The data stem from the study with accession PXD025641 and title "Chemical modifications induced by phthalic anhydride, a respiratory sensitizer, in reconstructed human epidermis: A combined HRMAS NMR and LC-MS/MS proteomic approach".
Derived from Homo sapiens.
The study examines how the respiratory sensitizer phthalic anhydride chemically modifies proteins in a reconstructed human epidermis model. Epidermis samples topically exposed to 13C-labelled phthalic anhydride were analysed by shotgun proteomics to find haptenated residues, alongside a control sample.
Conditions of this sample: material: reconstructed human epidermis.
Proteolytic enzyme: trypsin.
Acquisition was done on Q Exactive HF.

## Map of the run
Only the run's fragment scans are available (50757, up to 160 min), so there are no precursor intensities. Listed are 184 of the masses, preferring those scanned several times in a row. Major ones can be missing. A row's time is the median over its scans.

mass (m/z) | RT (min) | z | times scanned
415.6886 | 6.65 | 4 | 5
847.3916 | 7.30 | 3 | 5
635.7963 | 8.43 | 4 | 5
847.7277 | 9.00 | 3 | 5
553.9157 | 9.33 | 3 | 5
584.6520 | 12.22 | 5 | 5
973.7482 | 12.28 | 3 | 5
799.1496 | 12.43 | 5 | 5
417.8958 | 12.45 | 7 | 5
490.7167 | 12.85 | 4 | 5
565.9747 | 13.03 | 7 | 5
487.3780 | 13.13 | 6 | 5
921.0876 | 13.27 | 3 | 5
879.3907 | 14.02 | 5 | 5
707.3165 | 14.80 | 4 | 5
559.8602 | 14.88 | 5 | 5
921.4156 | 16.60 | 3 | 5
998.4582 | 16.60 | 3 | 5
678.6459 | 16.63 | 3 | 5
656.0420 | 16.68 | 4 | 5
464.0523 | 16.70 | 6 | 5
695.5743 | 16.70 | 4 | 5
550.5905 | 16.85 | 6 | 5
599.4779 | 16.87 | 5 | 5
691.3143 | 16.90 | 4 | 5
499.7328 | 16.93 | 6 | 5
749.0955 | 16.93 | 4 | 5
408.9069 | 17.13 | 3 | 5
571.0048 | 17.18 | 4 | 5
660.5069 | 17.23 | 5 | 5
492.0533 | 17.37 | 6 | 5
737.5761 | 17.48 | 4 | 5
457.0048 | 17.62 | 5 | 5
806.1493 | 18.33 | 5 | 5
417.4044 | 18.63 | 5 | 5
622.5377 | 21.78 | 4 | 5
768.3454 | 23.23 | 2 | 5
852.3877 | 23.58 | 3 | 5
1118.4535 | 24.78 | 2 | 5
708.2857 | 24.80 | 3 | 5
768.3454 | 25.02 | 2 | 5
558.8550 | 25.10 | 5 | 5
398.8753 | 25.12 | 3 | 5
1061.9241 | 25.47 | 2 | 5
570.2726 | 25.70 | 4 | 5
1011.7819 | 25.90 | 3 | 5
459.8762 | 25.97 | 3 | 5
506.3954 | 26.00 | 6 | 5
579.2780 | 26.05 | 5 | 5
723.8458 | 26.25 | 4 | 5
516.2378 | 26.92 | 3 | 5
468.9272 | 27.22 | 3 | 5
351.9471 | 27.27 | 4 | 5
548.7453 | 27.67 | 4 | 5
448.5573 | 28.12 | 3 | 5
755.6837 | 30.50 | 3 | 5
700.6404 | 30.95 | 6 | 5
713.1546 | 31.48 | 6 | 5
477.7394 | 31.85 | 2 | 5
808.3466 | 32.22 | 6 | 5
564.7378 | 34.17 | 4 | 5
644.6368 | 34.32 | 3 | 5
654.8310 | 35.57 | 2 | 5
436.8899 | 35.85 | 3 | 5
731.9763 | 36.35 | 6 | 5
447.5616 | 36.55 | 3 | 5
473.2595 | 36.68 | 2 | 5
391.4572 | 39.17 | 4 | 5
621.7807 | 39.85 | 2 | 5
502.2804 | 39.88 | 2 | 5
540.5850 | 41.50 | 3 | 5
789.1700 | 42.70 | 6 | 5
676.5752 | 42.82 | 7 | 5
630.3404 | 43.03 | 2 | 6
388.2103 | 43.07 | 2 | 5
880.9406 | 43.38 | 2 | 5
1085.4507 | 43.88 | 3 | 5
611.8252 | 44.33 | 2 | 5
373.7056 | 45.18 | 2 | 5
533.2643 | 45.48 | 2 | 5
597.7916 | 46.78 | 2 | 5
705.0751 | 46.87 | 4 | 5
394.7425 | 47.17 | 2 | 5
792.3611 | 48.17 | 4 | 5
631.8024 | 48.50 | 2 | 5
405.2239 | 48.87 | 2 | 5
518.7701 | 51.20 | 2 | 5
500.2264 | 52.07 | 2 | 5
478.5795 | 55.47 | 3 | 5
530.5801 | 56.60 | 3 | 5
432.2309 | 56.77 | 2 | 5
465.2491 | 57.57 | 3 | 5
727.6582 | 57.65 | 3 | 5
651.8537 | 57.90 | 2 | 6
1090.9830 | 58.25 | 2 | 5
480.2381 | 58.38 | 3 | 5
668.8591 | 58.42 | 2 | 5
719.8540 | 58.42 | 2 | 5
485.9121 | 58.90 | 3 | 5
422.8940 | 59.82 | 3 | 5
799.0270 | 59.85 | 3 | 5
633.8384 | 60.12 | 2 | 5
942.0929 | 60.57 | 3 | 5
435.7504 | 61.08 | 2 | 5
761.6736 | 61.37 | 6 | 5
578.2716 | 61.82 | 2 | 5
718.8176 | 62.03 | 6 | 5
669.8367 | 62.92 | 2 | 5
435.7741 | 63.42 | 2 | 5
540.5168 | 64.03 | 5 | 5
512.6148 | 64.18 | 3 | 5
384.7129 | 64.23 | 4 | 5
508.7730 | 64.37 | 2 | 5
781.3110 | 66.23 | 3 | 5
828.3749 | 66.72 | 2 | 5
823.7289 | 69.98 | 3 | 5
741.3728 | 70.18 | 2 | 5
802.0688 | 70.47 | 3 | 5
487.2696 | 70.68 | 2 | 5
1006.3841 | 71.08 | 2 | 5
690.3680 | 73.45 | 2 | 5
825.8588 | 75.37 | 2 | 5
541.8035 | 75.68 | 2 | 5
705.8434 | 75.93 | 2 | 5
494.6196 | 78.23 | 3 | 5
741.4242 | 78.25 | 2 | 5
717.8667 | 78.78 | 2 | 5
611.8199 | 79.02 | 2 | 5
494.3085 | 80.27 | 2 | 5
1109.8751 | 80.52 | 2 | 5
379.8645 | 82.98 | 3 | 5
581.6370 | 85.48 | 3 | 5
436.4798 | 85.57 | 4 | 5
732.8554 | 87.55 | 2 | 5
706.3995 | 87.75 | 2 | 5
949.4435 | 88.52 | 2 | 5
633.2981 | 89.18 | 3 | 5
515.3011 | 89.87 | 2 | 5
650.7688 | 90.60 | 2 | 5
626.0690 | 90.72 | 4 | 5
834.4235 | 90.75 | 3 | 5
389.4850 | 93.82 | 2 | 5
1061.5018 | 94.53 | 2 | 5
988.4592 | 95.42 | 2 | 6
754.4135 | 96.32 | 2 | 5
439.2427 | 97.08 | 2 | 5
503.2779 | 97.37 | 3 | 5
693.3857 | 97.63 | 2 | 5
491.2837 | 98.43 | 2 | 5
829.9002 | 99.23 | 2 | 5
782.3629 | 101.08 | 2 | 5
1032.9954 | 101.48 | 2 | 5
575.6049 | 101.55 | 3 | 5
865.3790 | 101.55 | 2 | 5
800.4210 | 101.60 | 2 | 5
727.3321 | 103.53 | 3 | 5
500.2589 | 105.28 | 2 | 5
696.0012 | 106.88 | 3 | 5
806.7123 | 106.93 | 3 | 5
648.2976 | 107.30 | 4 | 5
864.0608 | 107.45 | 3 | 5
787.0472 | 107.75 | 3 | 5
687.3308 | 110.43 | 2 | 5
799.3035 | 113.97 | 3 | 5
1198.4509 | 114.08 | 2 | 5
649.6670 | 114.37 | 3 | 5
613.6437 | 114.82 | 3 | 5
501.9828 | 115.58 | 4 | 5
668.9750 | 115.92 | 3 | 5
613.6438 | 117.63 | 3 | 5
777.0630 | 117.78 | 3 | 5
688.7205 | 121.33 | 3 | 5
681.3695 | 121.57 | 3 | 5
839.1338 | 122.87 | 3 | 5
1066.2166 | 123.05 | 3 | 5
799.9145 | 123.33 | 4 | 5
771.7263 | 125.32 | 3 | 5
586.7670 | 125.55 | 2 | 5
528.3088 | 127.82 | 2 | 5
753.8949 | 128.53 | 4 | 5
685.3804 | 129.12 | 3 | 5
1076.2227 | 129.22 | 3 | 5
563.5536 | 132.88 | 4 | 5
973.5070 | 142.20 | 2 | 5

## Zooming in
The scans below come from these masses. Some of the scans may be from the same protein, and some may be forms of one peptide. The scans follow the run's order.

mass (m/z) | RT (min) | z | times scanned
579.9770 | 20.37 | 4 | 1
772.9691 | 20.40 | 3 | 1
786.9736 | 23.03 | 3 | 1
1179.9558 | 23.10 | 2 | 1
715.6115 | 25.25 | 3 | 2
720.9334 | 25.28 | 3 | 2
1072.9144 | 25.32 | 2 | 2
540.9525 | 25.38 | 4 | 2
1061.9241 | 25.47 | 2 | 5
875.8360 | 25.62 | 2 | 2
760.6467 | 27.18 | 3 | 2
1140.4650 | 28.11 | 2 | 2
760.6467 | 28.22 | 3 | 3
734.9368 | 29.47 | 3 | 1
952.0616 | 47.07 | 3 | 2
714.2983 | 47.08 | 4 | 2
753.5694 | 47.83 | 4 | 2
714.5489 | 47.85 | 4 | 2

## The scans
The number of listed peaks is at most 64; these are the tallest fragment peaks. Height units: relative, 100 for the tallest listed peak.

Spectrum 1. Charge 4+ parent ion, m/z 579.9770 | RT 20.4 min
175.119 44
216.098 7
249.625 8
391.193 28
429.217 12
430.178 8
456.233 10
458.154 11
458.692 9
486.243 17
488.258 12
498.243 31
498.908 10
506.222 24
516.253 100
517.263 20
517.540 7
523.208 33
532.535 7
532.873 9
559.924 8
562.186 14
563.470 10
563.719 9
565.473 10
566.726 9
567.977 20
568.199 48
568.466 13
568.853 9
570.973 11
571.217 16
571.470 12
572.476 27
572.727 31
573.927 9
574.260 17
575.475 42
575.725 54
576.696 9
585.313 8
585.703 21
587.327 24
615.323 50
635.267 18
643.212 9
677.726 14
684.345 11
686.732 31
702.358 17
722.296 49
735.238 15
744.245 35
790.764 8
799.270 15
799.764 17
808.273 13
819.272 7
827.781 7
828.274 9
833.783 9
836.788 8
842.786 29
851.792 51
Peaks accounted for:
175.119  y1
391.193  y3
506.222  y4
635.267  y5
722.296  y6
430.178  y7 2+
458.692  y8 2+
523.208  y9 2+
566.726  y10 2+
643.212  y11 2+
686.732  y12 2+
458.154  y12 3+
744.245  y13 2+
808.273  y14 2+
851.792  y15 2+
568.199  y15 3+
429.217  b4
516.253  b5
615.323  b6
702.358  b7
532.535  b15 3+
677.726  y12-H2O 2+
735.238  y13-H2O 2+
799.270  y14-H2O 2+
799.764  y14-NH3 2+
842.786  y15-H2O 2+
498.243  b5-H2O
249.625  b5-H2O 2+
684.345  b7-H2O
488.258  a5
587.327  a6
575.475  parent-H2O 4+
575.725  parent-NH3 4+
216.098  int(SQ)
532.873  b15 3+ 13C
Peptide: RQGSSVSQDSDSEGHSEDSER, carrying a calcium ion in place of two protons (+37.947 Da) at an undetermined site, probability 0.90
Source protein: Filaggrin (FLG, P20930)

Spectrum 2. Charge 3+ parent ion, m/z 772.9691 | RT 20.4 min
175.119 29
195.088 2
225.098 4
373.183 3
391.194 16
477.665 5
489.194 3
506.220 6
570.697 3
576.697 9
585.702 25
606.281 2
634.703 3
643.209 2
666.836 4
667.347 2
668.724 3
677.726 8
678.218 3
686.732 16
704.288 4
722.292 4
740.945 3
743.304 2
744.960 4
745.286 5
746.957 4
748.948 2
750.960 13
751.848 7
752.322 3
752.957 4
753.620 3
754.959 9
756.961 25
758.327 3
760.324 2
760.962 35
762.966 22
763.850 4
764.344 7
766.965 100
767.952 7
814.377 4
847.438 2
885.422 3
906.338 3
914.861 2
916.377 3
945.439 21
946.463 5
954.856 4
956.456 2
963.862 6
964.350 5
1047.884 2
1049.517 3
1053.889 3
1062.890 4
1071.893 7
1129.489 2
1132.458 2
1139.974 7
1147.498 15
Peaks accounted for:
175.119  y1
391.194  y3
506.220  y4
722.292  y6
916.377  y8
585.702  y10 2+
643.209  y11 2+
686.732  y12 2+
945.439  b9
1147.498  b11
906.338  b17 2+
963.862  b18 2+
1071.893  b20 2+
373.183  y3-H2O
489.194  y4-NH3
704.288  y6-H2O
576.697  y10-H2O 2+
634.703  y11-NH3 2+
677.726  y12-H2O 2+
678.218  y12-NH3 2+
1129.489  b11-H2O
954.856  b18-H2O 2+
1062.890  b20-H2O 2+
766.965  parent-H2O 3+
195.088  int(GH)
225.098  int(HS)
Peptide: RQGSSVSQDSDSEGHSEDSER plus a calcium ion in place of two protons (+37.947 Da), site not determined, probability 0.40
Source protein: Filaggrin (FLG, P20930), if the peptide is right

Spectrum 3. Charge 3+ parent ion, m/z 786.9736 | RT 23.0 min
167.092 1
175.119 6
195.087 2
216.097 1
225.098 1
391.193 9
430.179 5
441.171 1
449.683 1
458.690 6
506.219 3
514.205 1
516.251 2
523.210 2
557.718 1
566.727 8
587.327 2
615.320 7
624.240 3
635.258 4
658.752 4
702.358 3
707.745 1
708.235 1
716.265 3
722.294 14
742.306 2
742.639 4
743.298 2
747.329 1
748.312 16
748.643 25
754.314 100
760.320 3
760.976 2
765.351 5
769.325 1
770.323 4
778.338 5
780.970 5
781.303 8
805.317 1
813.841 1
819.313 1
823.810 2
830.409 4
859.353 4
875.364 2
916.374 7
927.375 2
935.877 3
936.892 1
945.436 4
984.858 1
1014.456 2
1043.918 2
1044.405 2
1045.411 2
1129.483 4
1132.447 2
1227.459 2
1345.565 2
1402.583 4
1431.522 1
Compared with scan 1, this peptide measures about 42.02 Da heavier. Recurring here: that scan's y3, y4, y5, y6, y7 2+, y8 2+, y9 2+ and y10 2+. Shifted by that mass, divided by the ion's charge: that scan's y12 2+ to 707.745.
Peaks accounted for:
175.119  y1
391.193  y3
506.219  y4
635.258  y5
722.294  y6
859.353  y7
430.179  y7 2+
916.374  y8
458.690  y8 2+
1045.411  y9
523.210  y9 2+
1132.447  y10
566.727  y10 2+
624.240  y11 2+
707.745  y12 2+
516.251  b5
615.320  b6
830.409  b8
945.436  b9
1227.459  b11
819.313  b15 2+
984.858  b18 2+
449.683  y8-H2O 2+
514.205  y9-H2O 2+
557.718  y10-H2O 2+
658.752  y12-H3PO4 2+
1431.522  y13-H3PO4
716.265  y13-H3PO4 2+
823.810  y15-H3PO4 2+
1014.456  b10-H3PO4
1129.483  b11-H3PO4
1345.565  b13-H3PO4
1402.583  b14-H3PO4
770.323  b15-H3PO4 2+
813.841  b16-H3PO4 2+
935.877  b18-H3PO4 2+
1043.918  b20-H3PO4 2+
587.327  a6
754.314  parent-H3PO4 3+
780.970  parent-H2O 3+
781.303  parent-NH3 3+
167.092  int(GH-CO)
195.087  int(GH)
216.097  int(SQ)
225.098  int(HS)
Peptide: RQGSSVSQDS[+79.9663]DSEGHSEDSER, probability 0.99
Source protein: Filaggrin (FLG, P20930)

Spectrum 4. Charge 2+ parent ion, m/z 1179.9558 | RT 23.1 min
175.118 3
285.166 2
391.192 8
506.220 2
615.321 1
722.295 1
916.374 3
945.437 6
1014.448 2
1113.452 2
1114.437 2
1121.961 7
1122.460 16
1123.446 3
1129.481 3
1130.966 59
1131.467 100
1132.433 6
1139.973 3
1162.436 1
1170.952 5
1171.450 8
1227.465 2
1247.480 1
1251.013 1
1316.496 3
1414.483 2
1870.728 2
The same neutral mass as scan 3, at another charge and at about the same time. The peaks in common include scan 3's b6, b9, b11, y1, y3, y4, y6 and y8.
Peaks accounted for:
175.118  y1
391.192  y3
506.220  y4
722.295  y6
916.374  y8
1247.480  y11
1414.483  y12
285.166  b2
615.321  b6
945.437  b9
1227.465  b11
1114.437  y10-H2O
1316.496  y12-H3PO4
1129.481  b11-H3PO4
1870.728  b18-H3PO4
1130.966  parent-H3PO4 2+
1170.952  parent-H2O 2+
1171.450  parent-NH3 2+
1131.467  parent-H3PO4 2+ 13C
Peptide: RQGSSVSQDS[+79.9663]DSEGHSEDSER, probability 0.99
Source protein: Filaggrin (FLG, P20930)

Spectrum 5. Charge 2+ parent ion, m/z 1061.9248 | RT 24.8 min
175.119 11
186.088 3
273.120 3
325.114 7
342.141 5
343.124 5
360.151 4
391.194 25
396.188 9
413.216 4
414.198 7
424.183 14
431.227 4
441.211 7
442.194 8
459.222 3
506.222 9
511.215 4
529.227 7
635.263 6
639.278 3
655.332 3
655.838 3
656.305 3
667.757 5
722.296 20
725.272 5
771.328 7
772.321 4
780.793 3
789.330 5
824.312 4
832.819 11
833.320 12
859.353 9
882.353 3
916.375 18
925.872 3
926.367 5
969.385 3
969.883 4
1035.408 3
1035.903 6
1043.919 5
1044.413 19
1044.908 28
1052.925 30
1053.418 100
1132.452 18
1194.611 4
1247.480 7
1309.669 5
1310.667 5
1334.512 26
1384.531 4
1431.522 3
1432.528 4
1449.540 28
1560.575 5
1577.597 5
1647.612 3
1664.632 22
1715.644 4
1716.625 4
Relative to scan 1, this peptide measures about 194.04 Da lighter. Shared peaks include that scan's y1, y3, y4, y5 and y6.
Peaks accounted for:
175.119  y1
391.194  y3
506.222  y4
635.263  y5
722.296  y6
859.353  y7
916.375  y8
1132.452  y10
1247.480  y11
1334.512  y12
667.757  y12 2+
1449.540  y13
725.272  y13 2+
1577.597  y14
1664.632  y15
832.819  y15 2+
882.353  y16 2+
925.872  y17 2+
969.385  y18 2+
186.088  b2
273.120  b3
360.151  b4
459.222  b5
1431.522  y13-H2O
1560.575  y14-NH3
780.793  y14-NH3 2+
1647.612  y15-NH3
824.312  y15-NH3 2+
342.141  b4-H2O
343.124  b4-NH3
441.211  b5-H2O
442.194  b5-NH3
529.227  b6-NH3
656.305  b7-H2O
771.328  b8-H2O
1384.531  b14-NH3
431.227  a5
1052.925  parent-H2O 2+
1053.418  parent-NH3 2+
833.320  y15 2+ 13C
926.367  y17 2+ 13C
969.883  y18 2+ 13C
1432.528  y13-H2O 13C
Peptide: QGSSVSQDSDSEGHSEDSER, probability 0.99
Source protein: Filaggrin (FLG, P20930)

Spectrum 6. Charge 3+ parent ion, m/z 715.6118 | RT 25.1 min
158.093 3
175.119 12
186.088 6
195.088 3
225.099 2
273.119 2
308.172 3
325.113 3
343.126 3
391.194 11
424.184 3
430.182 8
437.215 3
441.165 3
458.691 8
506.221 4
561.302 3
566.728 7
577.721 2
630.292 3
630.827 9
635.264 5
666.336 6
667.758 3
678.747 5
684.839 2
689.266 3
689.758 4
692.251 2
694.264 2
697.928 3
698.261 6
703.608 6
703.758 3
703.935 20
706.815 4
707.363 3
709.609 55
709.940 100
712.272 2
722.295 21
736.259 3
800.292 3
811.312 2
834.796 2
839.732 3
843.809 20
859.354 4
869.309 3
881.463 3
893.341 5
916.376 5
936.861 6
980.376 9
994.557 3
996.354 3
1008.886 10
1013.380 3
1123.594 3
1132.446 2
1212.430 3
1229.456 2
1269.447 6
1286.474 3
Against scan 5, the neutral mass is about 21.98 Da heavier. Recurring here: that scan's y3, y4, y5, y6, y7, y8, y10 and y12 2+. Shifted by that mass, divided by the ion's charge: that scan's y13 2+ to 736.259, y15 2+ to 843.809, y16 2+ to 893.341, y17 2+ to 936.861, y18 2+ to 980.376.
Peaks accounted for:
175.119  y1
391.194  y3
506.221  y4
635.264  y5
722.295  y6
859.354  y7
430.182  y7 2+
916.376  y8
458.691  y8 2+
1132.446  y10
566.728  y10 2+
667.758  y12 2+
736.259  y13 2+
800.292  y14 2+
843.809  y15 2+
893.341  y16 2+
936.861  y17 2+
980.376  y18 2+
1008.886  y19 2+
186.088  b2
273.119  b3
811.312  b8
1013.380  b10
1229.456  b12
1286.474  b13
712.272  b14 2+
834.796  y15-H2O 2+
343.126  b4-NH3
996.354  b10-NH3
1212.430  b12-NH3
1269.447  b13-NH3
703.758  b14-NH3 2+
869.309  b17-NH3 2+
158.093  a2
709.609  parent-H2O 3+
709.940  parent-NH3 3+
195.088  int(GH)
225.099  int(HS)
Peptide: QGSSVSQDSDSEGHSEDSER and a sodium ion in place of a proton (+21.982 Da), position not fixed by the fragments, probability 0.90
Source protein: Filaggrin (FLG, P20930)

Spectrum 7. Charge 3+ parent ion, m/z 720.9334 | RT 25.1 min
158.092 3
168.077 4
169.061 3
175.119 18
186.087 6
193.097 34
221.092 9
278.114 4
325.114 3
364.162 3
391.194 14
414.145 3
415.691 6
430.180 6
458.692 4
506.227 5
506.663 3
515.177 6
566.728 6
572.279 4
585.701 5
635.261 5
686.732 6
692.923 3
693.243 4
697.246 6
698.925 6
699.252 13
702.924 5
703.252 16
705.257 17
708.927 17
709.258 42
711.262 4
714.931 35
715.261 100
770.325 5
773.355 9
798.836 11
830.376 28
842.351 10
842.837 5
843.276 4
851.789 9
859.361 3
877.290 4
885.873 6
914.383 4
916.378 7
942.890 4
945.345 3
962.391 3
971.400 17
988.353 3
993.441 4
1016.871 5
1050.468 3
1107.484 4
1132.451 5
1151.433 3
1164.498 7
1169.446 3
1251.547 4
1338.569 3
Compared with scan 5, this peptide measures about 37.94 Da heavier. Recurring here: scan 5's b2, y1, y3, y4, y5, y7, y8 and y10. Moved by the same mass, divided by the ion's charge: scan 5's y15 2+ to 851.789, y18 2+ to 988.353.
Peaks accounted for:
175.119  y1
391.194  y3
506.227  y4
635.261  y5
859.361  y7
430.180  y7 2+
916.378  y8
458.692  y8 2+
1132.451  y10
566.728  y10 2+
851.789  y15 2+
988.353  y18 2+
1016.871  y19 2+
186.087  b2
843.276  y15-NH3 2+
168.077  b2-H2O
169.061  b2-NH3
877.290  b17-NH3 2+
158.092  a2
714.931  parent-H2O 3+
715.261  parent-NH3 3+
Peptide: QGSSVSQDSDSEGHSEDSER with a calcium ion in place of two protons (+37.947 Da); the site is not settled, probability 0.90
Source protein: Filaggrin (FLG, P20930)

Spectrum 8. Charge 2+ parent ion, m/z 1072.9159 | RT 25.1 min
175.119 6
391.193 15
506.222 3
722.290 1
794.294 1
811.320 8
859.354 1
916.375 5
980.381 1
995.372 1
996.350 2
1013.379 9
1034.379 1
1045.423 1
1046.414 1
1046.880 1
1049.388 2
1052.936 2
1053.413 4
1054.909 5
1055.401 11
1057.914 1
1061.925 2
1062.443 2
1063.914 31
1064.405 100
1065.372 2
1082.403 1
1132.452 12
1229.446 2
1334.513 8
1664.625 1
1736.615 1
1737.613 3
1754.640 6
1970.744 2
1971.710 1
The same neutral mass as scan 6, in a different charge state and at about the same time. Recurring here: that scan's y1, y3, y4, y6, y7, y8, y10 and y18 2+.
Peaks accounted for:
175.119  y1
391.193  y3
506.222  y4
722.290  y6
859.354  y7
916.375  y8
1045.423  y9
1132.452  y10
1334.513  y12
980.381  y18 2+
811.320  b8
1013.379  b10
1229.446  b12
1754.640  b17
794.294  b8-NH3
995.372  b10-H2O
996.350  b10-NH3
1082.403  b11-H2O
1736.615  b17-H2O
1737.613  b17-NH3
1063.914  parent-H2O 2+
1064.405  parent-NH3 2+
Peptide: QGSSVSQDSDSEGHSEDSER with a sodium ion in place of a proton (+21.982 Da) (unlocalised), probability 0.90
Source protein: Filaggrin (FLG, P20930)

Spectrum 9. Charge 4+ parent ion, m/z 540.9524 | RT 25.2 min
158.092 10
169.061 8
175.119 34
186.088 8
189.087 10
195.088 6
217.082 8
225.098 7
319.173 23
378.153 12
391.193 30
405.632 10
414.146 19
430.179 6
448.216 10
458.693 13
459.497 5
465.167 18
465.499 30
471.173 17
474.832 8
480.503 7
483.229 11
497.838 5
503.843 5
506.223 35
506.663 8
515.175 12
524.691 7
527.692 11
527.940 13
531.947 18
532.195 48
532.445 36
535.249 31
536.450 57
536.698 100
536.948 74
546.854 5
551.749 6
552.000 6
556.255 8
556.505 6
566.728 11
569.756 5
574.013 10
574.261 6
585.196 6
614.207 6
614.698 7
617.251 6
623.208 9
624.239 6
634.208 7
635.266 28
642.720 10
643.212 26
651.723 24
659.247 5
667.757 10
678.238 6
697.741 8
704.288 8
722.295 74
The same neutral mass as scan 7, in a different charge state and at about the same time. Recurring here: that scan's b2, y1, y3, y4, y5, y7 2+, y8 2+ and y10 2+.
Peaks accounted for:
175.119  y1
391.193  y3
506.223  y4
635.266  y5
722.295  y6
430.179  y7 2+
458.693  y8 2+
566.728  y10 2+
378.153  y10 3+
624.239  y11 2+
667.757  y12 2+
659.247  y18 3+
678.238  y19 3+
186.088  b2
617.251  y5-H2O
704.288  y6-H2O
169.061  b2-NH3
158.092  a2
536.450  parent-H2O 4+
536.698  parent-NH3 4+
189.087  int(SE-CO)
195.088  int(GH)
217.082  int(SE)
225.098  int(HS)
536.948  parent-NH3 4+ 13C
Peptide: QGSSVSQDSDSEGHSEDSER + a calcium ion in place of two protons (+37.947 Da) (site open), probability 0.90
Source protein: Filaggrin (FLG, P20930)

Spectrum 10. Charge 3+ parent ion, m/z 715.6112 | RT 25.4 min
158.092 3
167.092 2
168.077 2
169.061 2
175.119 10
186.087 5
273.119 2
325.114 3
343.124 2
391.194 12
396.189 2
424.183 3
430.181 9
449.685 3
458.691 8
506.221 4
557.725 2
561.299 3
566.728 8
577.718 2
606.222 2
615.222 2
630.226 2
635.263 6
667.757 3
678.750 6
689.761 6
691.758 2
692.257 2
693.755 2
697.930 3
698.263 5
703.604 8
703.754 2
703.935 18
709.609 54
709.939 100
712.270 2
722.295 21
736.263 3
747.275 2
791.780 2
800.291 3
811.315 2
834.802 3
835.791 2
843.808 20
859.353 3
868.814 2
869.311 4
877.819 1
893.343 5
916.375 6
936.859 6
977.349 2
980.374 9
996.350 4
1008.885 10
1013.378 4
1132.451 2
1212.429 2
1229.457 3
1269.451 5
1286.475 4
Same precursor as scan 6 and at about the same time. The peaks in common include that scan's y12 2+, y13 2+, y14 2+, y15 2+, y16 2+, y17 2+, y18 2+ and y19 2+.
Peaks accounted for:
175.119  y1
391.194  y3
506.221  y4
635.263  y5
722.295  y6
859.353  y7
430.181  y7 2+
916.375  y8
458.691  y8 2+
1132.451  y10
566.728  y10 2+
667.757  y12 2+
736.263  y13 2+
800.291  y14 2+
843.808  y15 2+
893.343  y16 2+
936.859  y17 2+
980.374  y18 2+
1008.885  y19 2+
186.087  b2
273.119  b3
811.315  b8
1013.378  b10
1229.457  b12
1286.475  b13
712.270  b14 2+
877.819  b17 2+
449.685  y8-H2O 2+
557.725  y10-H2O 2+
791.780  y14-NH3 2+
834.802  y15-H2O 2+
168.077  b2-H2O
169.061  b2-NH3
343.124  b4-NH3
996.350  b10-NH3
1212.429  b12-NH3
1269.451  b13-NH3
703.754  b14-NH3 2+
747.275  b15-NH3 2+
868.814  b17-H2O 2+
869.311  b17-NH3 2+
977.349  b19-NH3 2+
158.092  a2
709.609  parent-H2O 3+
709.939  parent-NH3 3+
Peptide: QGSSVSQDSDSEGHSEDSER, carrying a sodium ion in place of a proton (+21.982 Da) at an undetermined site, probability 0.90
Source protein: Filaggrin (FLG, P20930)

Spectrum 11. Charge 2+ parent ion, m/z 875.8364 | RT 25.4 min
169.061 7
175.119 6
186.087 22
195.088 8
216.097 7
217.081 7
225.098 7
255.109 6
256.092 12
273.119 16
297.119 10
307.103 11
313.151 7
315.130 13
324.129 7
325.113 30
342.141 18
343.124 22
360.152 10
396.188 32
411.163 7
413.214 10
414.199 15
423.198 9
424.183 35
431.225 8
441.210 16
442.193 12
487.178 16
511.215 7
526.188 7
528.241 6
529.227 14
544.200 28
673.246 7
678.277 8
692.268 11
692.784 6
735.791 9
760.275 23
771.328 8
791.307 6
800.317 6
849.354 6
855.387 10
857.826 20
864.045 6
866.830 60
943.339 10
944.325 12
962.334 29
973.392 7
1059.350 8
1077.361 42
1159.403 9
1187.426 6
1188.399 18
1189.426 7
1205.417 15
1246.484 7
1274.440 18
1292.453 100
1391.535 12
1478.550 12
Compared with scan 5, the neutral mass is about 372.18 Da lighter. Recurring here: that scan's b2, b3 and b4. Moved by the same mass: scan 5's y7 to 487.178 (y4 here), y8 to 544.200 (y5 here), y10 to 760.275 (y7 here), y12 to 962.334 (y9 here), y13 to 1077.361 (y10 here).
Peaks accounted for:
487.178  y4
544.200  y5
673.246  y6
760.275  y7
962.334  y9
1077.361  y10
1205.417  y11
1292.453  y12
1478.550  y14
186.087  b2
273.119  b3
360.152  b4
526.188  y5-H2O
944.325  y9-H2O
1059.350  y10-H2O
1188.399  y11-NH3
1274.440  y12-H2O
169.061  b2-NH3
255.109  b3-H2O
256.092  b3-NH3
342.141  b4-H2O
343.124  b4-NH3
441.210  b5-H2O
442.193  b5-NH3
528.241  b6-H2O
529.227  b6-NH3
771.328  b8-H2O
973.392  b10-H2O
1246.484  b13-H2O
692.268  b14-H2O 2+
735.791  b15-H2O 2+
800.317  b16-H2O 2+
866.830  parent-H2O 2+
195.088  int(GH)
216.097  int(SQ)
217.081  int(SE)
225.098  int(HS)
324.129  int(EGH)
411.163  int(SEGH)
Peptide: QGSSVSQDSDSEGHSED, probability 0.99
Source protein: Filaggrin (FLG, P20930)

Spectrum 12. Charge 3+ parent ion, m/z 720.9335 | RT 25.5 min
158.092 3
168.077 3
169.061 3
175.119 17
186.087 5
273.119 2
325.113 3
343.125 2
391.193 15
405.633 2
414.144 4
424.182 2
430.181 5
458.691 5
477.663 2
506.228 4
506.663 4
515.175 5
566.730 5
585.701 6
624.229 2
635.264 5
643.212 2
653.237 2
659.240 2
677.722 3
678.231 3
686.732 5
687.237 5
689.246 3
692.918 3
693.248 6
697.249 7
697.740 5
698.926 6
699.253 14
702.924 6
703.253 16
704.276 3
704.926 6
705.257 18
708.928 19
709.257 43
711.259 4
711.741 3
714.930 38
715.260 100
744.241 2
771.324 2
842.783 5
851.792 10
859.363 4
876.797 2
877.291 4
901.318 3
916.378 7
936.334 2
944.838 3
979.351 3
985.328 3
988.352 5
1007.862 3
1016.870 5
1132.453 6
Same neutral mass and time as scan 7, whose y7 2+, y8, y8 2+, y10, y10 2+, y15 2+, y18 2+ and y19 2+ are here too. So this is probably the same peptide, although on its own this scan gives no match.
Peaks accounted for: nothing assigned
Peptide: unknown

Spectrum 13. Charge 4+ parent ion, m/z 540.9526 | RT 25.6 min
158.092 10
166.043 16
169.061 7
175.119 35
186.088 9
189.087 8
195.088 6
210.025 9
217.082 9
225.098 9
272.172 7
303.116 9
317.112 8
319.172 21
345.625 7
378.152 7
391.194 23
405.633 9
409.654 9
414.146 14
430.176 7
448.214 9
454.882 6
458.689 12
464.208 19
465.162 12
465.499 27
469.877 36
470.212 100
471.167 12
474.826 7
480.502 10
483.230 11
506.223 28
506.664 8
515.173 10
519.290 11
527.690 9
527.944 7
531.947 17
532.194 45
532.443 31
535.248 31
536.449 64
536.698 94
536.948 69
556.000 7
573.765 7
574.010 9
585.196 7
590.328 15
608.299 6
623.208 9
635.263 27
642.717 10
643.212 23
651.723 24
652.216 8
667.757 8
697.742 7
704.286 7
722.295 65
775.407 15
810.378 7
The same precursor as scan 9 and at about the same time. The peaks in common include scan 9's y3, y4, y5, y6, y7 2+, y8 2+, y10 3+ and y12 2+.
Peaks accounted for:
175.119  y1
391.194  y3
506.223  y4
635.263  y5
722.295  y6
430.176  y7 2+
458.689  y8 2+
378.152  y10 3+
667.757  y12 2+
186.088  b2
704.286  y6-H2O
169.061  b2-NH3
158.092  a2
536.449  parent-H2O 4+
536.698  parent-NH3 4+
536.948  parent-NH3 4+ 13C
Peptide: QGSSVSQDSDSEGHSEDSER plus a calcium ion in place of two protons (+37.947 Da), site not determined, probability 0.90
Source protein: Filaggrin (FLG, P20930)

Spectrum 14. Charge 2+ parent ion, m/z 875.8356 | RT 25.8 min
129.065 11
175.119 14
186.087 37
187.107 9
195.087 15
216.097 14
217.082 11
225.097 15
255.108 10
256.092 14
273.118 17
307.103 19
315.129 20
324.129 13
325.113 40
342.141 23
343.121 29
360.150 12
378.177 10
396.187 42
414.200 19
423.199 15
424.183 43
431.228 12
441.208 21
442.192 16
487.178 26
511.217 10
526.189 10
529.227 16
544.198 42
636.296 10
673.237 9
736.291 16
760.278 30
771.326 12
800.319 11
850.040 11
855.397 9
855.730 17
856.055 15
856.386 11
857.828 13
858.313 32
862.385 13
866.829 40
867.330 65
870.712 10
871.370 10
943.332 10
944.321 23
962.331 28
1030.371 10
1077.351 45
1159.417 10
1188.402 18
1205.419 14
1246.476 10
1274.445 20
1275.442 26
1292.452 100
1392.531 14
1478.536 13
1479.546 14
The same precursor as scan 11 and at about the same time. Shared peaks include that scan's y5, y6, y7, y9, y10, y11, y12 and y14.
Peaks accounted for:
487.178  y4
544.198  y5
673.237  y6
760.278  y7
962.331  y9
1077.351  y10
1205.419  y11
1292.452  y12
1478.536  y14
186.087  b2
273.118  b3
360.150  b4
526.189  y5-H2O
944.321  y9-H2O
1188.402  y11-NH3
1274.445  y12-H2O
1275.442  y12-NH3
255.108  b3-H2O
256.092  b3-NH3
342.141  b4-H2O
343.121  b4-NH3
441.208  b5-H2O
442.192  b5-NH3
529.227  b6-NH3
771.326  b8-H2O
1246.476  b13-H2O
736.291  b15-NH3 2+
800.319  b16-H2O 2+
866.829  parent-H2O 2+
867.330  parent-NH3 2+
187.107  int(SV)
195.087  int(GH)
216.097  int(SQ)
217.082  int(SE)
225.097  int(HS)
324.129  int(EGH)
1479.546  y14 13C
Peptide: QGSSVSQDSDSEGHSED, probability 0.99
Source protein: Filaggrin (FLG, P20930)

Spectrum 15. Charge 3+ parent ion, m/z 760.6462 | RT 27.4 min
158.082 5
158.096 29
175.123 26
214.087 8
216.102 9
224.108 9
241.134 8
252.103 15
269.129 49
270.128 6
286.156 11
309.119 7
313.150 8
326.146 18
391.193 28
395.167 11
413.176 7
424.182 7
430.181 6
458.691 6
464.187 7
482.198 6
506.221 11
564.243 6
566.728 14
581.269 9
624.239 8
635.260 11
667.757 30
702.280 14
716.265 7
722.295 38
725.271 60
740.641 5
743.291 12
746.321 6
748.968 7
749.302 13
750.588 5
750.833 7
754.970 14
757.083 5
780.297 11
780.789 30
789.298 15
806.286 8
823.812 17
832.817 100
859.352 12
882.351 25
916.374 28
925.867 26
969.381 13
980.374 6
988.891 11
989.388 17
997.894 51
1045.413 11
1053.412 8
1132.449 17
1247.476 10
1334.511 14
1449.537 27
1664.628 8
Compared with scan 1, the neutral mass is about 36.96 Da lighter. The peaks in common include that scan's y3, y4, y5, y6, y7 2+, y8 2+ and y10 2+.
Peaks accounted for:
391.193  y3
506.221  y4
635.260  y5
722.295  y6
859.352  y7
430.181  y7 2+
916.374  y8
458.691  y8 2+
1045.413  y9
1132.449  y10
566.728  y10 2+
1247.476  y11
624.239  y11 2+
1334.511  y12
667.757  y12 2+
1449.537  y13
725.271  y13 2+
789.298  y14 2+
1664.628  y15
832.817  y15 2+
882.351  y16 2+
925.867  y17 2+
969.381  y18 2+
997.894  y19 2+
988.891  b19 2+
1053.412  b20 2+
716.265  y13-H2O 2+
780.297  y14-H2O 2+
780.789  y14-NH3 2+
823.812  y15-H2O 2+
989.388  y19-NH3 2+
326.146  b3-NH3
413.176  b4-NH3
702.280  b14-H2O 2+
980.374  b19-NH3 2+
754.970  parent-NH3 3+
Peptide: R[+0.9840]QGSSVSQDSDSEGHSEDSER, probability 0.90
Source protein: Filaggrin (FLG, P20930)

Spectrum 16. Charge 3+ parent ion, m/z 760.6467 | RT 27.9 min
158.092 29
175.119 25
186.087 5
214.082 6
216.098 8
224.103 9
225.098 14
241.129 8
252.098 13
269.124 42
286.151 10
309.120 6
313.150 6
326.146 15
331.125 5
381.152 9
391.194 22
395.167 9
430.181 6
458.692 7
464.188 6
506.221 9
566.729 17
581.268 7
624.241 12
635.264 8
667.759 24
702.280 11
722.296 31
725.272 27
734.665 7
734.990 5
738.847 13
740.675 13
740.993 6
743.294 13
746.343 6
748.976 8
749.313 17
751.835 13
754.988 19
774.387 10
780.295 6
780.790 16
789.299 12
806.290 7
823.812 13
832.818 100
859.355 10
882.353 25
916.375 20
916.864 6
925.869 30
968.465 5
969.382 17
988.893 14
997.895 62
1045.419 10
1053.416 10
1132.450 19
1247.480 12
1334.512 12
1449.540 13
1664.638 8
Same precursor as scan 15 and at about the same time. Shared peaks include that scan's y13 2+, y14 2+, y15, y15 2+, y16 2+, y17 2+, y18 2+ and y19 2+.
Peaks accounted for:
175.119  y1
391.194  y3
506.221  y4
635.264  y5
722.296  y6
859.355  y7
430.181  y7 2+
916.375  y8
458.692  y8 2+
1045.419  y9
1132.450  y10
566.729  y10 2+
1247.480  y11
624.241  y11 2+
1334.512  y12
667.759  y12 2+
1449.540  y13
725.272  y13 2+
789.299  y14 2+
1664.638  y15
832.818  y15 2+
882.353  y16 2+
925.869  y17 2+
969.382  y18 2+
997.895  y19 2+
286.151  b2
988.893  b19 2+
1053.416  b20 2+
158.092  y1-NH3
780.295  y14-H2O 2+
780.790  y14-NH3 2+
823.812  y15-H2O 2+
916.864  y17-H2O 2+
269.124  b2-NH3
326.146  b3-NH3
186.087  int(QG)
216.098  int(SQ)
225.098  int(HS)
331.125  int(SQD)
Peptide: R[+0.9840]QGSSVSQDSDSEGHSEDSER, probability 0.90
Source protein: Filaggrin (FLG, P20930)

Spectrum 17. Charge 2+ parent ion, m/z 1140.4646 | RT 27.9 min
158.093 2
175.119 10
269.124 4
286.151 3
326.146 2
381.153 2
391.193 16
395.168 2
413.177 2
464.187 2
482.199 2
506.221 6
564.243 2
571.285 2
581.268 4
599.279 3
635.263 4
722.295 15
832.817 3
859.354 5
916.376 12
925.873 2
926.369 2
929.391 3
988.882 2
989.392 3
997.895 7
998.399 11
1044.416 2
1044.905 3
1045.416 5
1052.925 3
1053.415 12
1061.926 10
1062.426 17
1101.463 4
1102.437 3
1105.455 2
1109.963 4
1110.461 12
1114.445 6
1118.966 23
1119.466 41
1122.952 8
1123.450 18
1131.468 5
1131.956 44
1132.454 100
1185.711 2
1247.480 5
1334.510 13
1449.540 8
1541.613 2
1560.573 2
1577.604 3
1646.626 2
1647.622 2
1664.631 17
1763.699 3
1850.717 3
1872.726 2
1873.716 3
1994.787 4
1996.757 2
The same neutral mass as scan 15, in a different charge state. Recurring here: scan 15's y10, y11, y12, y13, y15, y15 2+, y17 2+ and y19 2+.
Peaks accounted for:
175.119  y1
391.193  y3
506.221  y4
635.263  y5
722.295  y6
859.354  y7
916.376  y8
1045.416  y9
1132.454  y10
1247.480  y11
1334.510  y12
1449.540  y13
1577.604  y14
1664.631  y15
832.817  y15 2+
1763.699  y16
1850.717  y17
925.873  y17 2+
1994.787  y19
997.895  y19 2+
1061.926  y20 2+
286.151  b2
988.882  b19 2+
1053.415  b20 2+
158.093  y1-NH3
1114.445  y10-H2O
1560.573  y14-NH3
1646.626  y15-H2O
989.392  y19-NH3 2+
1052.925  y20-H2O 2+
269.124  b2-NH3
326.146  b3-NH3
413.177  b4-NH3
599.279  b6-NH3
929.391  b9-NH3
1541.613  b15-NH3
1872.726  b18-NH3
1044.416  b20-H2O 2+
1044.905  b20-NH3 2+
1131.468  parent-H2O 2+
1131.956  parent-NH3 2+
926.369  y17 2+ 13C
998.399  y19 2+ 13C
1062.426  y20 2+ 13C
1647.622  y15-H2O 13C
1873.716  b18-NH3 13C
Peptide: R[+0.9840]QGSSVSQDSDSEGHSEDSER, probability 0.90
Source protein: Filaggrin (FLG, P20930)

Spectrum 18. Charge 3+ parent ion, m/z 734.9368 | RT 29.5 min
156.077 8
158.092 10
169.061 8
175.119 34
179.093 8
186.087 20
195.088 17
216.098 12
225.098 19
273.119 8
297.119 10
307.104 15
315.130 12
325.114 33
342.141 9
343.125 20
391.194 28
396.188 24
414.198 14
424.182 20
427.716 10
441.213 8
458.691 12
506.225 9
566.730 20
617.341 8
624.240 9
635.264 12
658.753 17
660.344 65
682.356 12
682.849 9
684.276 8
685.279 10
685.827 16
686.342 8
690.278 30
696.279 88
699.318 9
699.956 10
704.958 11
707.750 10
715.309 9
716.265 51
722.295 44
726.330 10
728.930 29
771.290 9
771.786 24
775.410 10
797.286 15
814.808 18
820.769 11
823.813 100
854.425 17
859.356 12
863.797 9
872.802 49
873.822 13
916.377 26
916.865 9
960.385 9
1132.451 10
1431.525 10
Relative to scan 5, this peptide measures about 79.95 Da heavier. Recurring here: scan 5's y1, y3, y4, y5, y6, y7, y8 and y10. Moved by the same mass, divided by the ion's charge: that scan's y15 2+ to 872.802.
Peaks accounted for:
175.119  y1
391.194  y3
506.225  y4
635.264  y5
722.295  y6
859.356  y7
916.377  y8
458.691  y8 2+
1132.451  y10
566.730  y10 2+
624.240  y11 2+
872.802  y15 2+
186.087  b2
273.119  b3
658.753  y12-H3PO4 2+
1431.525  y13-H3PO4
716.265  y13-H3PO4 2+
820.769  y14-NH3 2+
823.813  y15-H3PO4 2+
863.797  y15-H2O 2+
916.865  y17-H3PO4 2+
960.385  y18-H3PO4 2+
169.061  b2-NH3
342.141  b4-H2O
343.125  b4-NH3
441.213  b5-H2O
158.092  a2
728.930  parent-H2O 3+
195.088  int(GH)
216.098  int(SQ)
225.098  int(HS)
Peptide: QGSSVSQDS[+79.9663]DSEGHSEDSER, probability 0.99
Source protein: Filaggrin (FLG, P20930)

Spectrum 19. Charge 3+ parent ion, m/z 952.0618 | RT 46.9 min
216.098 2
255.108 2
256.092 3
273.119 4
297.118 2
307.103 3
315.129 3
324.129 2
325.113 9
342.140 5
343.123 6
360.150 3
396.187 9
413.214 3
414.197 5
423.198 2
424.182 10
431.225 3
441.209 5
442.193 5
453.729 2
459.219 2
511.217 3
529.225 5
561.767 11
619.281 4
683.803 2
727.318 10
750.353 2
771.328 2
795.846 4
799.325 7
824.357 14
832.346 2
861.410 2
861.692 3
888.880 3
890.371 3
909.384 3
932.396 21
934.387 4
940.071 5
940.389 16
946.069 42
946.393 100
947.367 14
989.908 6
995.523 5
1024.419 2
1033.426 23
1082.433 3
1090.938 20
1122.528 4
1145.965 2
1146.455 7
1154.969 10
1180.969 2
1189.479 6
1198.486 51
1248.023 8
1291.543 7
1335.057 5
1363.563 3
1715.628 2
Against scan 5, the neutral mass is about 731.33 Da heavier. The peaks in common include that scan's b3, b4 and b5. Shifted by that mass, divided by the ion's charge: scan 5's y3 to 1122.528 (y10 here), y12 2+ to 1033.426 (y19 2+ here), y13 2+ to 1090.938 (y20 2+ here), y15 2+ to 1198.486 (y22 2+ here), y16 2+ to 1248.023 (y23 2+ here).
Peaks accounted for:
750.353  y7
453.729  y8 2+
1122.528  y10
561.767  y10 2+
619.281  y11 2+
683.803  y12 2+
727.318  y13 2+
795.846  y14 2+
824.357  y15 2+
888.880  y16 2+
932.396  y17 2+
989.908  y18 2+
1033.426  y19 2+
1090.938  y20 2+
1154.969  y21 2+
1198.486  y22 2+
1248.023  y23 2+
1291.543  y24 2+
1335.057  y25 2+
890.371  y25 3+
1363.563  y26 2+
273.119  b3
360.150  b4
459.219  b5
1145.965  b21 2+
1189.479  b22 2+
1024.419  y19-H2O 2+
1082.433  y20-NH3 2+
1146.455  y21-NH3 2+
255.108  b3-H2O
256.092  b3-NH3
342.140  b4-H2O
343.123  b4-NH3
441.209  b5-H2O
442.193  b5-NH3
529.225  b6-NH3
771.328  b8-H2O
1715.628  b17-NH3
1180.969  b22-NH3 2+
431.225  a5
946.069  parent-H2O 3+
946.393  parent-NH3 3+
216.098  int(SQ)
324.129  int(EGH)
Peptide: QGSSVSQDSDSEGHSEDSERWSGSASR, probability 0.99
Source protein: Filaggrin (FLG, P20930)

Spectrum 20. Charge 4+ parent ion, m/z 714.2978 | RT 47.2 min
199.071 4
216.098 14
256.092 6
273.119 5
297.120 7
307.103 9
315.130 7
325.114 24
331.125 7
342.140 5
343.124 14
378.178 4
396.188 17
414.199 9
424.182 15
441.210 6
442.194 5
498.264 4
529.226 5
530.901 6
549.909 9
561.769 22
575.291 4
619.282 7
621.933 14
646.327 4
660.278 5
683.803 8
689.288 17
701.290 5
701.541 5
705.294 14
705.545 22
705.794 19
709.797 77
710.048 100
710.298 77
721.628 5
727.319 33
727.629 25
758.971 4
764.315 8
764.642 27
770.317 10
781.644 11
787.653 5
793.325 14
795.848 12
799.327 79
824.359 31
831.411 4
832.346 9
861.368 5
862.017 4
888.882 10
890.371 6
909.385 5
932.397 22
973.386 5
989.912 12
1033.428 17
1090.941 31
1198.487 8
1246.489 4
The same neutral mass as scan 19, in a different charge state and at about the same time. Shared peaks include scan 19's y15 2+, y16 2+, y17 2+, y18 2+, y19 2+, y20 2+, y22 2+ and y25 3+.
Peaks accounted for:
561.769  y10 2+
619.282  y11 2+
683.803  y12 2+
727.319  y13 2+
795.848  y14 2+
530.901  y14 3+
824.359  y15 2+
549.909  y15 3+
888.882  y16 2+
932.397  y17 2+
621.933  y17 3+
989.912  y18 2+
660.278  y18 3+
1033.428  y19 2+
689.288  y19 3+
1090.941  y20 2+
727.629  y20 3+
770.317  y21 3+
1198.487  y22 2+
799.327  y22 3+
832.346  y23 3+
861.368  y24 3+
890.371  y25 3+
909.385  y26 3+
273.119  b3
764.315  b21 3+
793.325  b22 3+
256.092  b3-NH3
342.140  b4-H2O
343.124  b4-NH3
441.210  b5-H2O
442.194  b5-NH3
529.226  b6-NH3
973.386  b10-H2O
1246.489  b13-H2O
709.797  parent-H2O 4+
710.048  parent-NH3 4+
216.098  int(SQ)
331.125  int(SQD)
710.298  parent-NH3 4+ 13C
Peptide: QGSSVSQDSDSEGHSEDSERWSGSASR, probability 0.99
Source protein: Filaggrin (FLG, P20930)

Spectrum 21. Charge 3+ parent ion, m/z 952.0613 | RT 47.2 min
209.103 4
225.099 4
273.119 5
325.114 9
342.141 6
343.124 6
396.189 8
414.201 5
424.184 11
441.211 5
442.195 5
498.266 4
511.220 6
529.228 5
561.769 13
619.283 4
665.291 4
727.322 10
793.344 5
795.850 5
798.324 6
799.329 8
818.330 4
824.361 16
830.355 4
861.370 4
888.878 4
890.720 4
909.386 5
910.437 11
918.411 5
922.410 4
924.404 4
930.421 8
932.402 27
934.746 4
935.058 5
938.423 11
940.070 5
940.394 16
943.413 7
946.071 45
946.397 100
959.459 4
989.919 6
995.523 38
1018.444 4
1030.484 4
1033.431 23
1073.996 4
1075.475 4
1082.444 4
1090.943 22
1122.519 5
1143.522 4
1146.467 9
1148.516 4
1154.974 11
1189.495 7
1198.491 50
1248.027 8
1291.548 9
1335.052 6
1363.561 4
Same neutral mass as scan 20, at another charge and at about the same time. The peaks in common include scan 20's y15 2+, y16 2+, y17 2+, y18 2+, y19 2+, y20 2+, y22 2+ and y26 3+.
Peaks accounted for:
1122.519  y10
561.769  y10 2+
619.283  y11 2+
727.322  y13 2+
795.850  y14 2+
824.361  y15 2+
888.878  y16 2+
932.402  y17 2+
989.919  y18 2+
1033.431  y19 2+
1090.943  y20 2+
1154.974  y21 2+
1198.491  y22 2+
1248.027  y23 2+
1291.548  y24 2+
1335.052  y25 2+
1363.561  y26 2+
909.386  y26 3+
273.119  b3
1189.495  b22 2+
1082.444  y20-NH3 2+
1146.467  y21-NH3 2+
342.141  b4-H2O
343.124  b4-NH3
441.211  b5-H2O
442.195  b5-NH3
529.228  b6-NH3
946.071  parent-H2O 3+
946.397  parent-NH3 3+
225.099  int(HS)
Peptide: QGSSVSQDSDSEGHSEDSERWSGSASR, probability 0.99
Source protein: Filaggrin (FLG, P20930)

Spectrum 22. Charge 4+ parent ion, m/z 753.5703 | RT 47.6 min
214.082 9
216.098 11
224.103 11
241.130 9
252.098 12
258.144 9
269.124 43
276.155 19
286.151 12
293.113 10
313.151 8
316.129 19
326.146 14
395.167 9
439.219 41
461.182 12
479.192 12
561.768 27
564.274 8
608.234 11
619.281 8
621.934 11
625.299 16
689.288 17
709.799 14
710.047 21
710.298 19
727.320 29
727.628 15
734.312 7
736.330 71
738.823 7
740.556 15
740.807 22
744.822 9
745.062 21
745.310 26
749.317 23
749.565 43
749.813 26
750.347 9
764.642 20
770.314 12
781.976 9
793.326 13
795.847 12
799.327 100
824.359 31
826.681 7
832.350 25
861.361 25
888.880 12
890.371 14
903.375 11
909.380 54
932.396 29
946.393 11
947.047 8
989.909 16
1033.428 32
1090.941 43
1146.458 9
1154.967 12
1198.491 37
Against scan 16, the neutral mass is about 731.33 Da heavier. Recurring here: scan 16's b2. Moved by the same mass, divided by the ion's charge: scan 16's y7 2+ to 795.847 (y14 2+ here), y8 2+ to 824.359 (y15 2+ here), y10 2+ to 932.396 (y17 2+ here), y11 2+ to 989.909 (y18 2+ here), y12 2+ to 1033.428 (y19 2+ here).
Peaks accounted for:
564.274  y6
750.347  y7
561.768  y10 2+
619.281  y11 2+
727.320  y13 2+
795.847  y14 2+
824.359  y15 2+
888.880  y16 2+
932.396  y17 2+
621.934  y17 3+
989.909  y18 2+
1033.428  y19 2+
689.288  y19 3+
1090.941  y20 2+
727.628  y20 3+
1154.967  y21 2+
770.314  y21 3+
1198.491  y22 2+
799.327  y22 3+
832.350  y23 3+
861.361  y24 3+
890.371  y25 3+
909.380  y26 3+
286.151  b2
946.393  b27 3+
1146.458  y21-NH3 2+
269.124  b2-NH3
326.146  b3-NH3
749.317  parent-NH3 4+
216.098  int(SQ)
749.565  parent-NH3 4+ 13C
749.813  parent-NH3 4+ 13C2
Peptide: R[+0.9840]QGSSVSQDSDSEGHSEDSERWSGSASR, probability 0.99
Source protein: Filaggrin (FLG, P20930)

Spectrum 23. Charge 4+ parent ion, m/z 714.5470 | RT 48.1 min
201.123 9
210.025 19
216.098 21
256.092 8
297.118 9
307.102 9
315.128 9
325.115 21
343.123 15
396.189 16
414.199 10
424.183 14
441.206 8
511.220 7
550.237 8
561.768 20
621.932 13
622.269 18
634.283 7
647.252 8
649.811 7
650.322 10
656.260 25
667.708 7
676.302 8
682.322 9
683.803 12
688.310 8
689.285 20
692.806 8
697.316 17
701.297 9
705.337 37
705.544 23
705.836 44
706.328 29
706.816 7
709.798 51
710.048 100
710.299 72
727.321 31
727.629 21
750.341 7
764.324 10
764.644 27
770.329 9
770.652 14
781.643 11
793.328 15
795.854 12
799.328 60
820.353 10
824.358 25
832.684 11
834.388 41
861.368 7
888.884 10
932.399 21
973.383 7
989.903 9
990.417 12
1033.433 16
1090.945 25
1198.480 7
Peaks accounted for:
750.341  y7
561.768  y10 2+
683.803  y12 2+
727.321  y13 2+
795.854  y14 2+
824.358  y15 2+
888.884  y16 2+
932.399  y17 2+
621.932  y17 3+
989.903  y18 2+
1033.433  y19 2+
689.285  y19 3+
1090.945  y20 2+
727.629  y20 3+
770.329  y21 3+
1198.480  y22 2+
799.328  y22 3+
861.368  y24 3+
793.328  b22 3+
256.092  b3-NH3
343.123  b4-NH3
441.206  b5-H2O
973.383  b10-H2O
709.798  parent-H2O 4+
710.048  parent-NH3 4+
216.098  int(SQ)
622.269  y17 3+ 13C
710.299  parent-NH3 4+ 13C
Peptide: QGSSVSQDSDSEGHSEDSERWSGSASR as its M+1 isotope, probability 0.85
Source protein: Filaggrin (FLG, P20930)

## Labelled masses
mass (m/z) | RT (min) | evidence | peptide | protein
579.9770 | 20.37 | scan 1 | RQGSSVSQDSDSEGHSEDSER with a calcium ion in place of two protons (+37.947 Da); the site is not settled | FLG
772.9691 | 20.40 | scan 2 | RQGSSVSQDSDSEGHSEDSER and a calcium ion in place of two protons (+37.947 Da), position not fixed by the fragments (only a guess) | FLG, if the peptide is right
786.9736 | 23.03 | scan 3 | RQGSSVSQDS[+79.9663]DSEGHSEDSER | FLG
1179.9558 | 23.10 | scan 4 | RQGSSVSQDS[+79.9663]DSEGHSEDSER | FLG
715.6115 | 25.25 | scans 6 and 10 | QGSSVSQDSDSEGHSEDSER plus a sodium ion in place of a proton (+21.982 Da), site not determined | FLG
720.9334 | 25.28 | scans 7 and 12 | QGSSVSQDSDSEGHSEDSER and a calcium ion in place of two protons (+37.947 Da), position not fixed by the fragments | FLG
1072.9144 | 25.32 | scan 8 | QGSSVSQDSDSEGHSEDSER plus a sodium ion in place of a proton (+21.982 Da), site not determined | FLG
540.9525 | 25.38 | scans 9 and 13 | QGSSVSQDSDSEGHSEDSER, carrying a calcium ion in place of two protons (+37.947 Da) at an undetermined site | FLG
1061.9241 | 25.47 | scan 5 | QGSSVSQDSDSEGHSEDSER | FLG
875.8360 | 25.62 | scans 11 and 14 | QGSSVSQDSDSEGHSED | FLG
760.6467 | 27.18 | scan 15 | R[+0.9840]QGSSVSQDSDSEGHSEDSER | FLG
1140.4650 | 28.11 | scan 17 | R[+0.9840]QGSSVSQDSDSEGHSEDSER | FLG
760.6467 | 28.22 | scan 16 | R[+0.9840]QGSSVSQDSDSEGHSEDSER | FLG
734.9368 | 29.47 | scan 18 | QGSSVSQDS[+79.9663]DSEGHSEDSER | FLG
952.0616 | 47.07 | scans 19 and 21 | QGSSVSQDSDSEGHSEDSERWSGSASR | FLG
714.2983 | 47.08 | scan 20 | QGSSVSQDSDSEGHSEDSERWSGSASR | FLG
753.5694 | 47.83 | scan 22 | R[+0.9840]QGSSVSQDSDSEGHSEDSERWSGSASR | FLG
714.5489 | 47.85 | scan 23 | QGSSVSQDSDSEGHSEDSERWSGSASR as its M+1 isotope | FLG

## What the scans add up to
- Scans 1, 3, 4, 5, 6, 7, 8, 9, 10, 11, 13, 14, 15, 16, 17, 18, 19, 20, 21, 22 and 23: 5 peptides of Filaggrin (FLG, P20930). These scans cover residues 941-968 of its 4061 residues. Scan 2 may belong here too.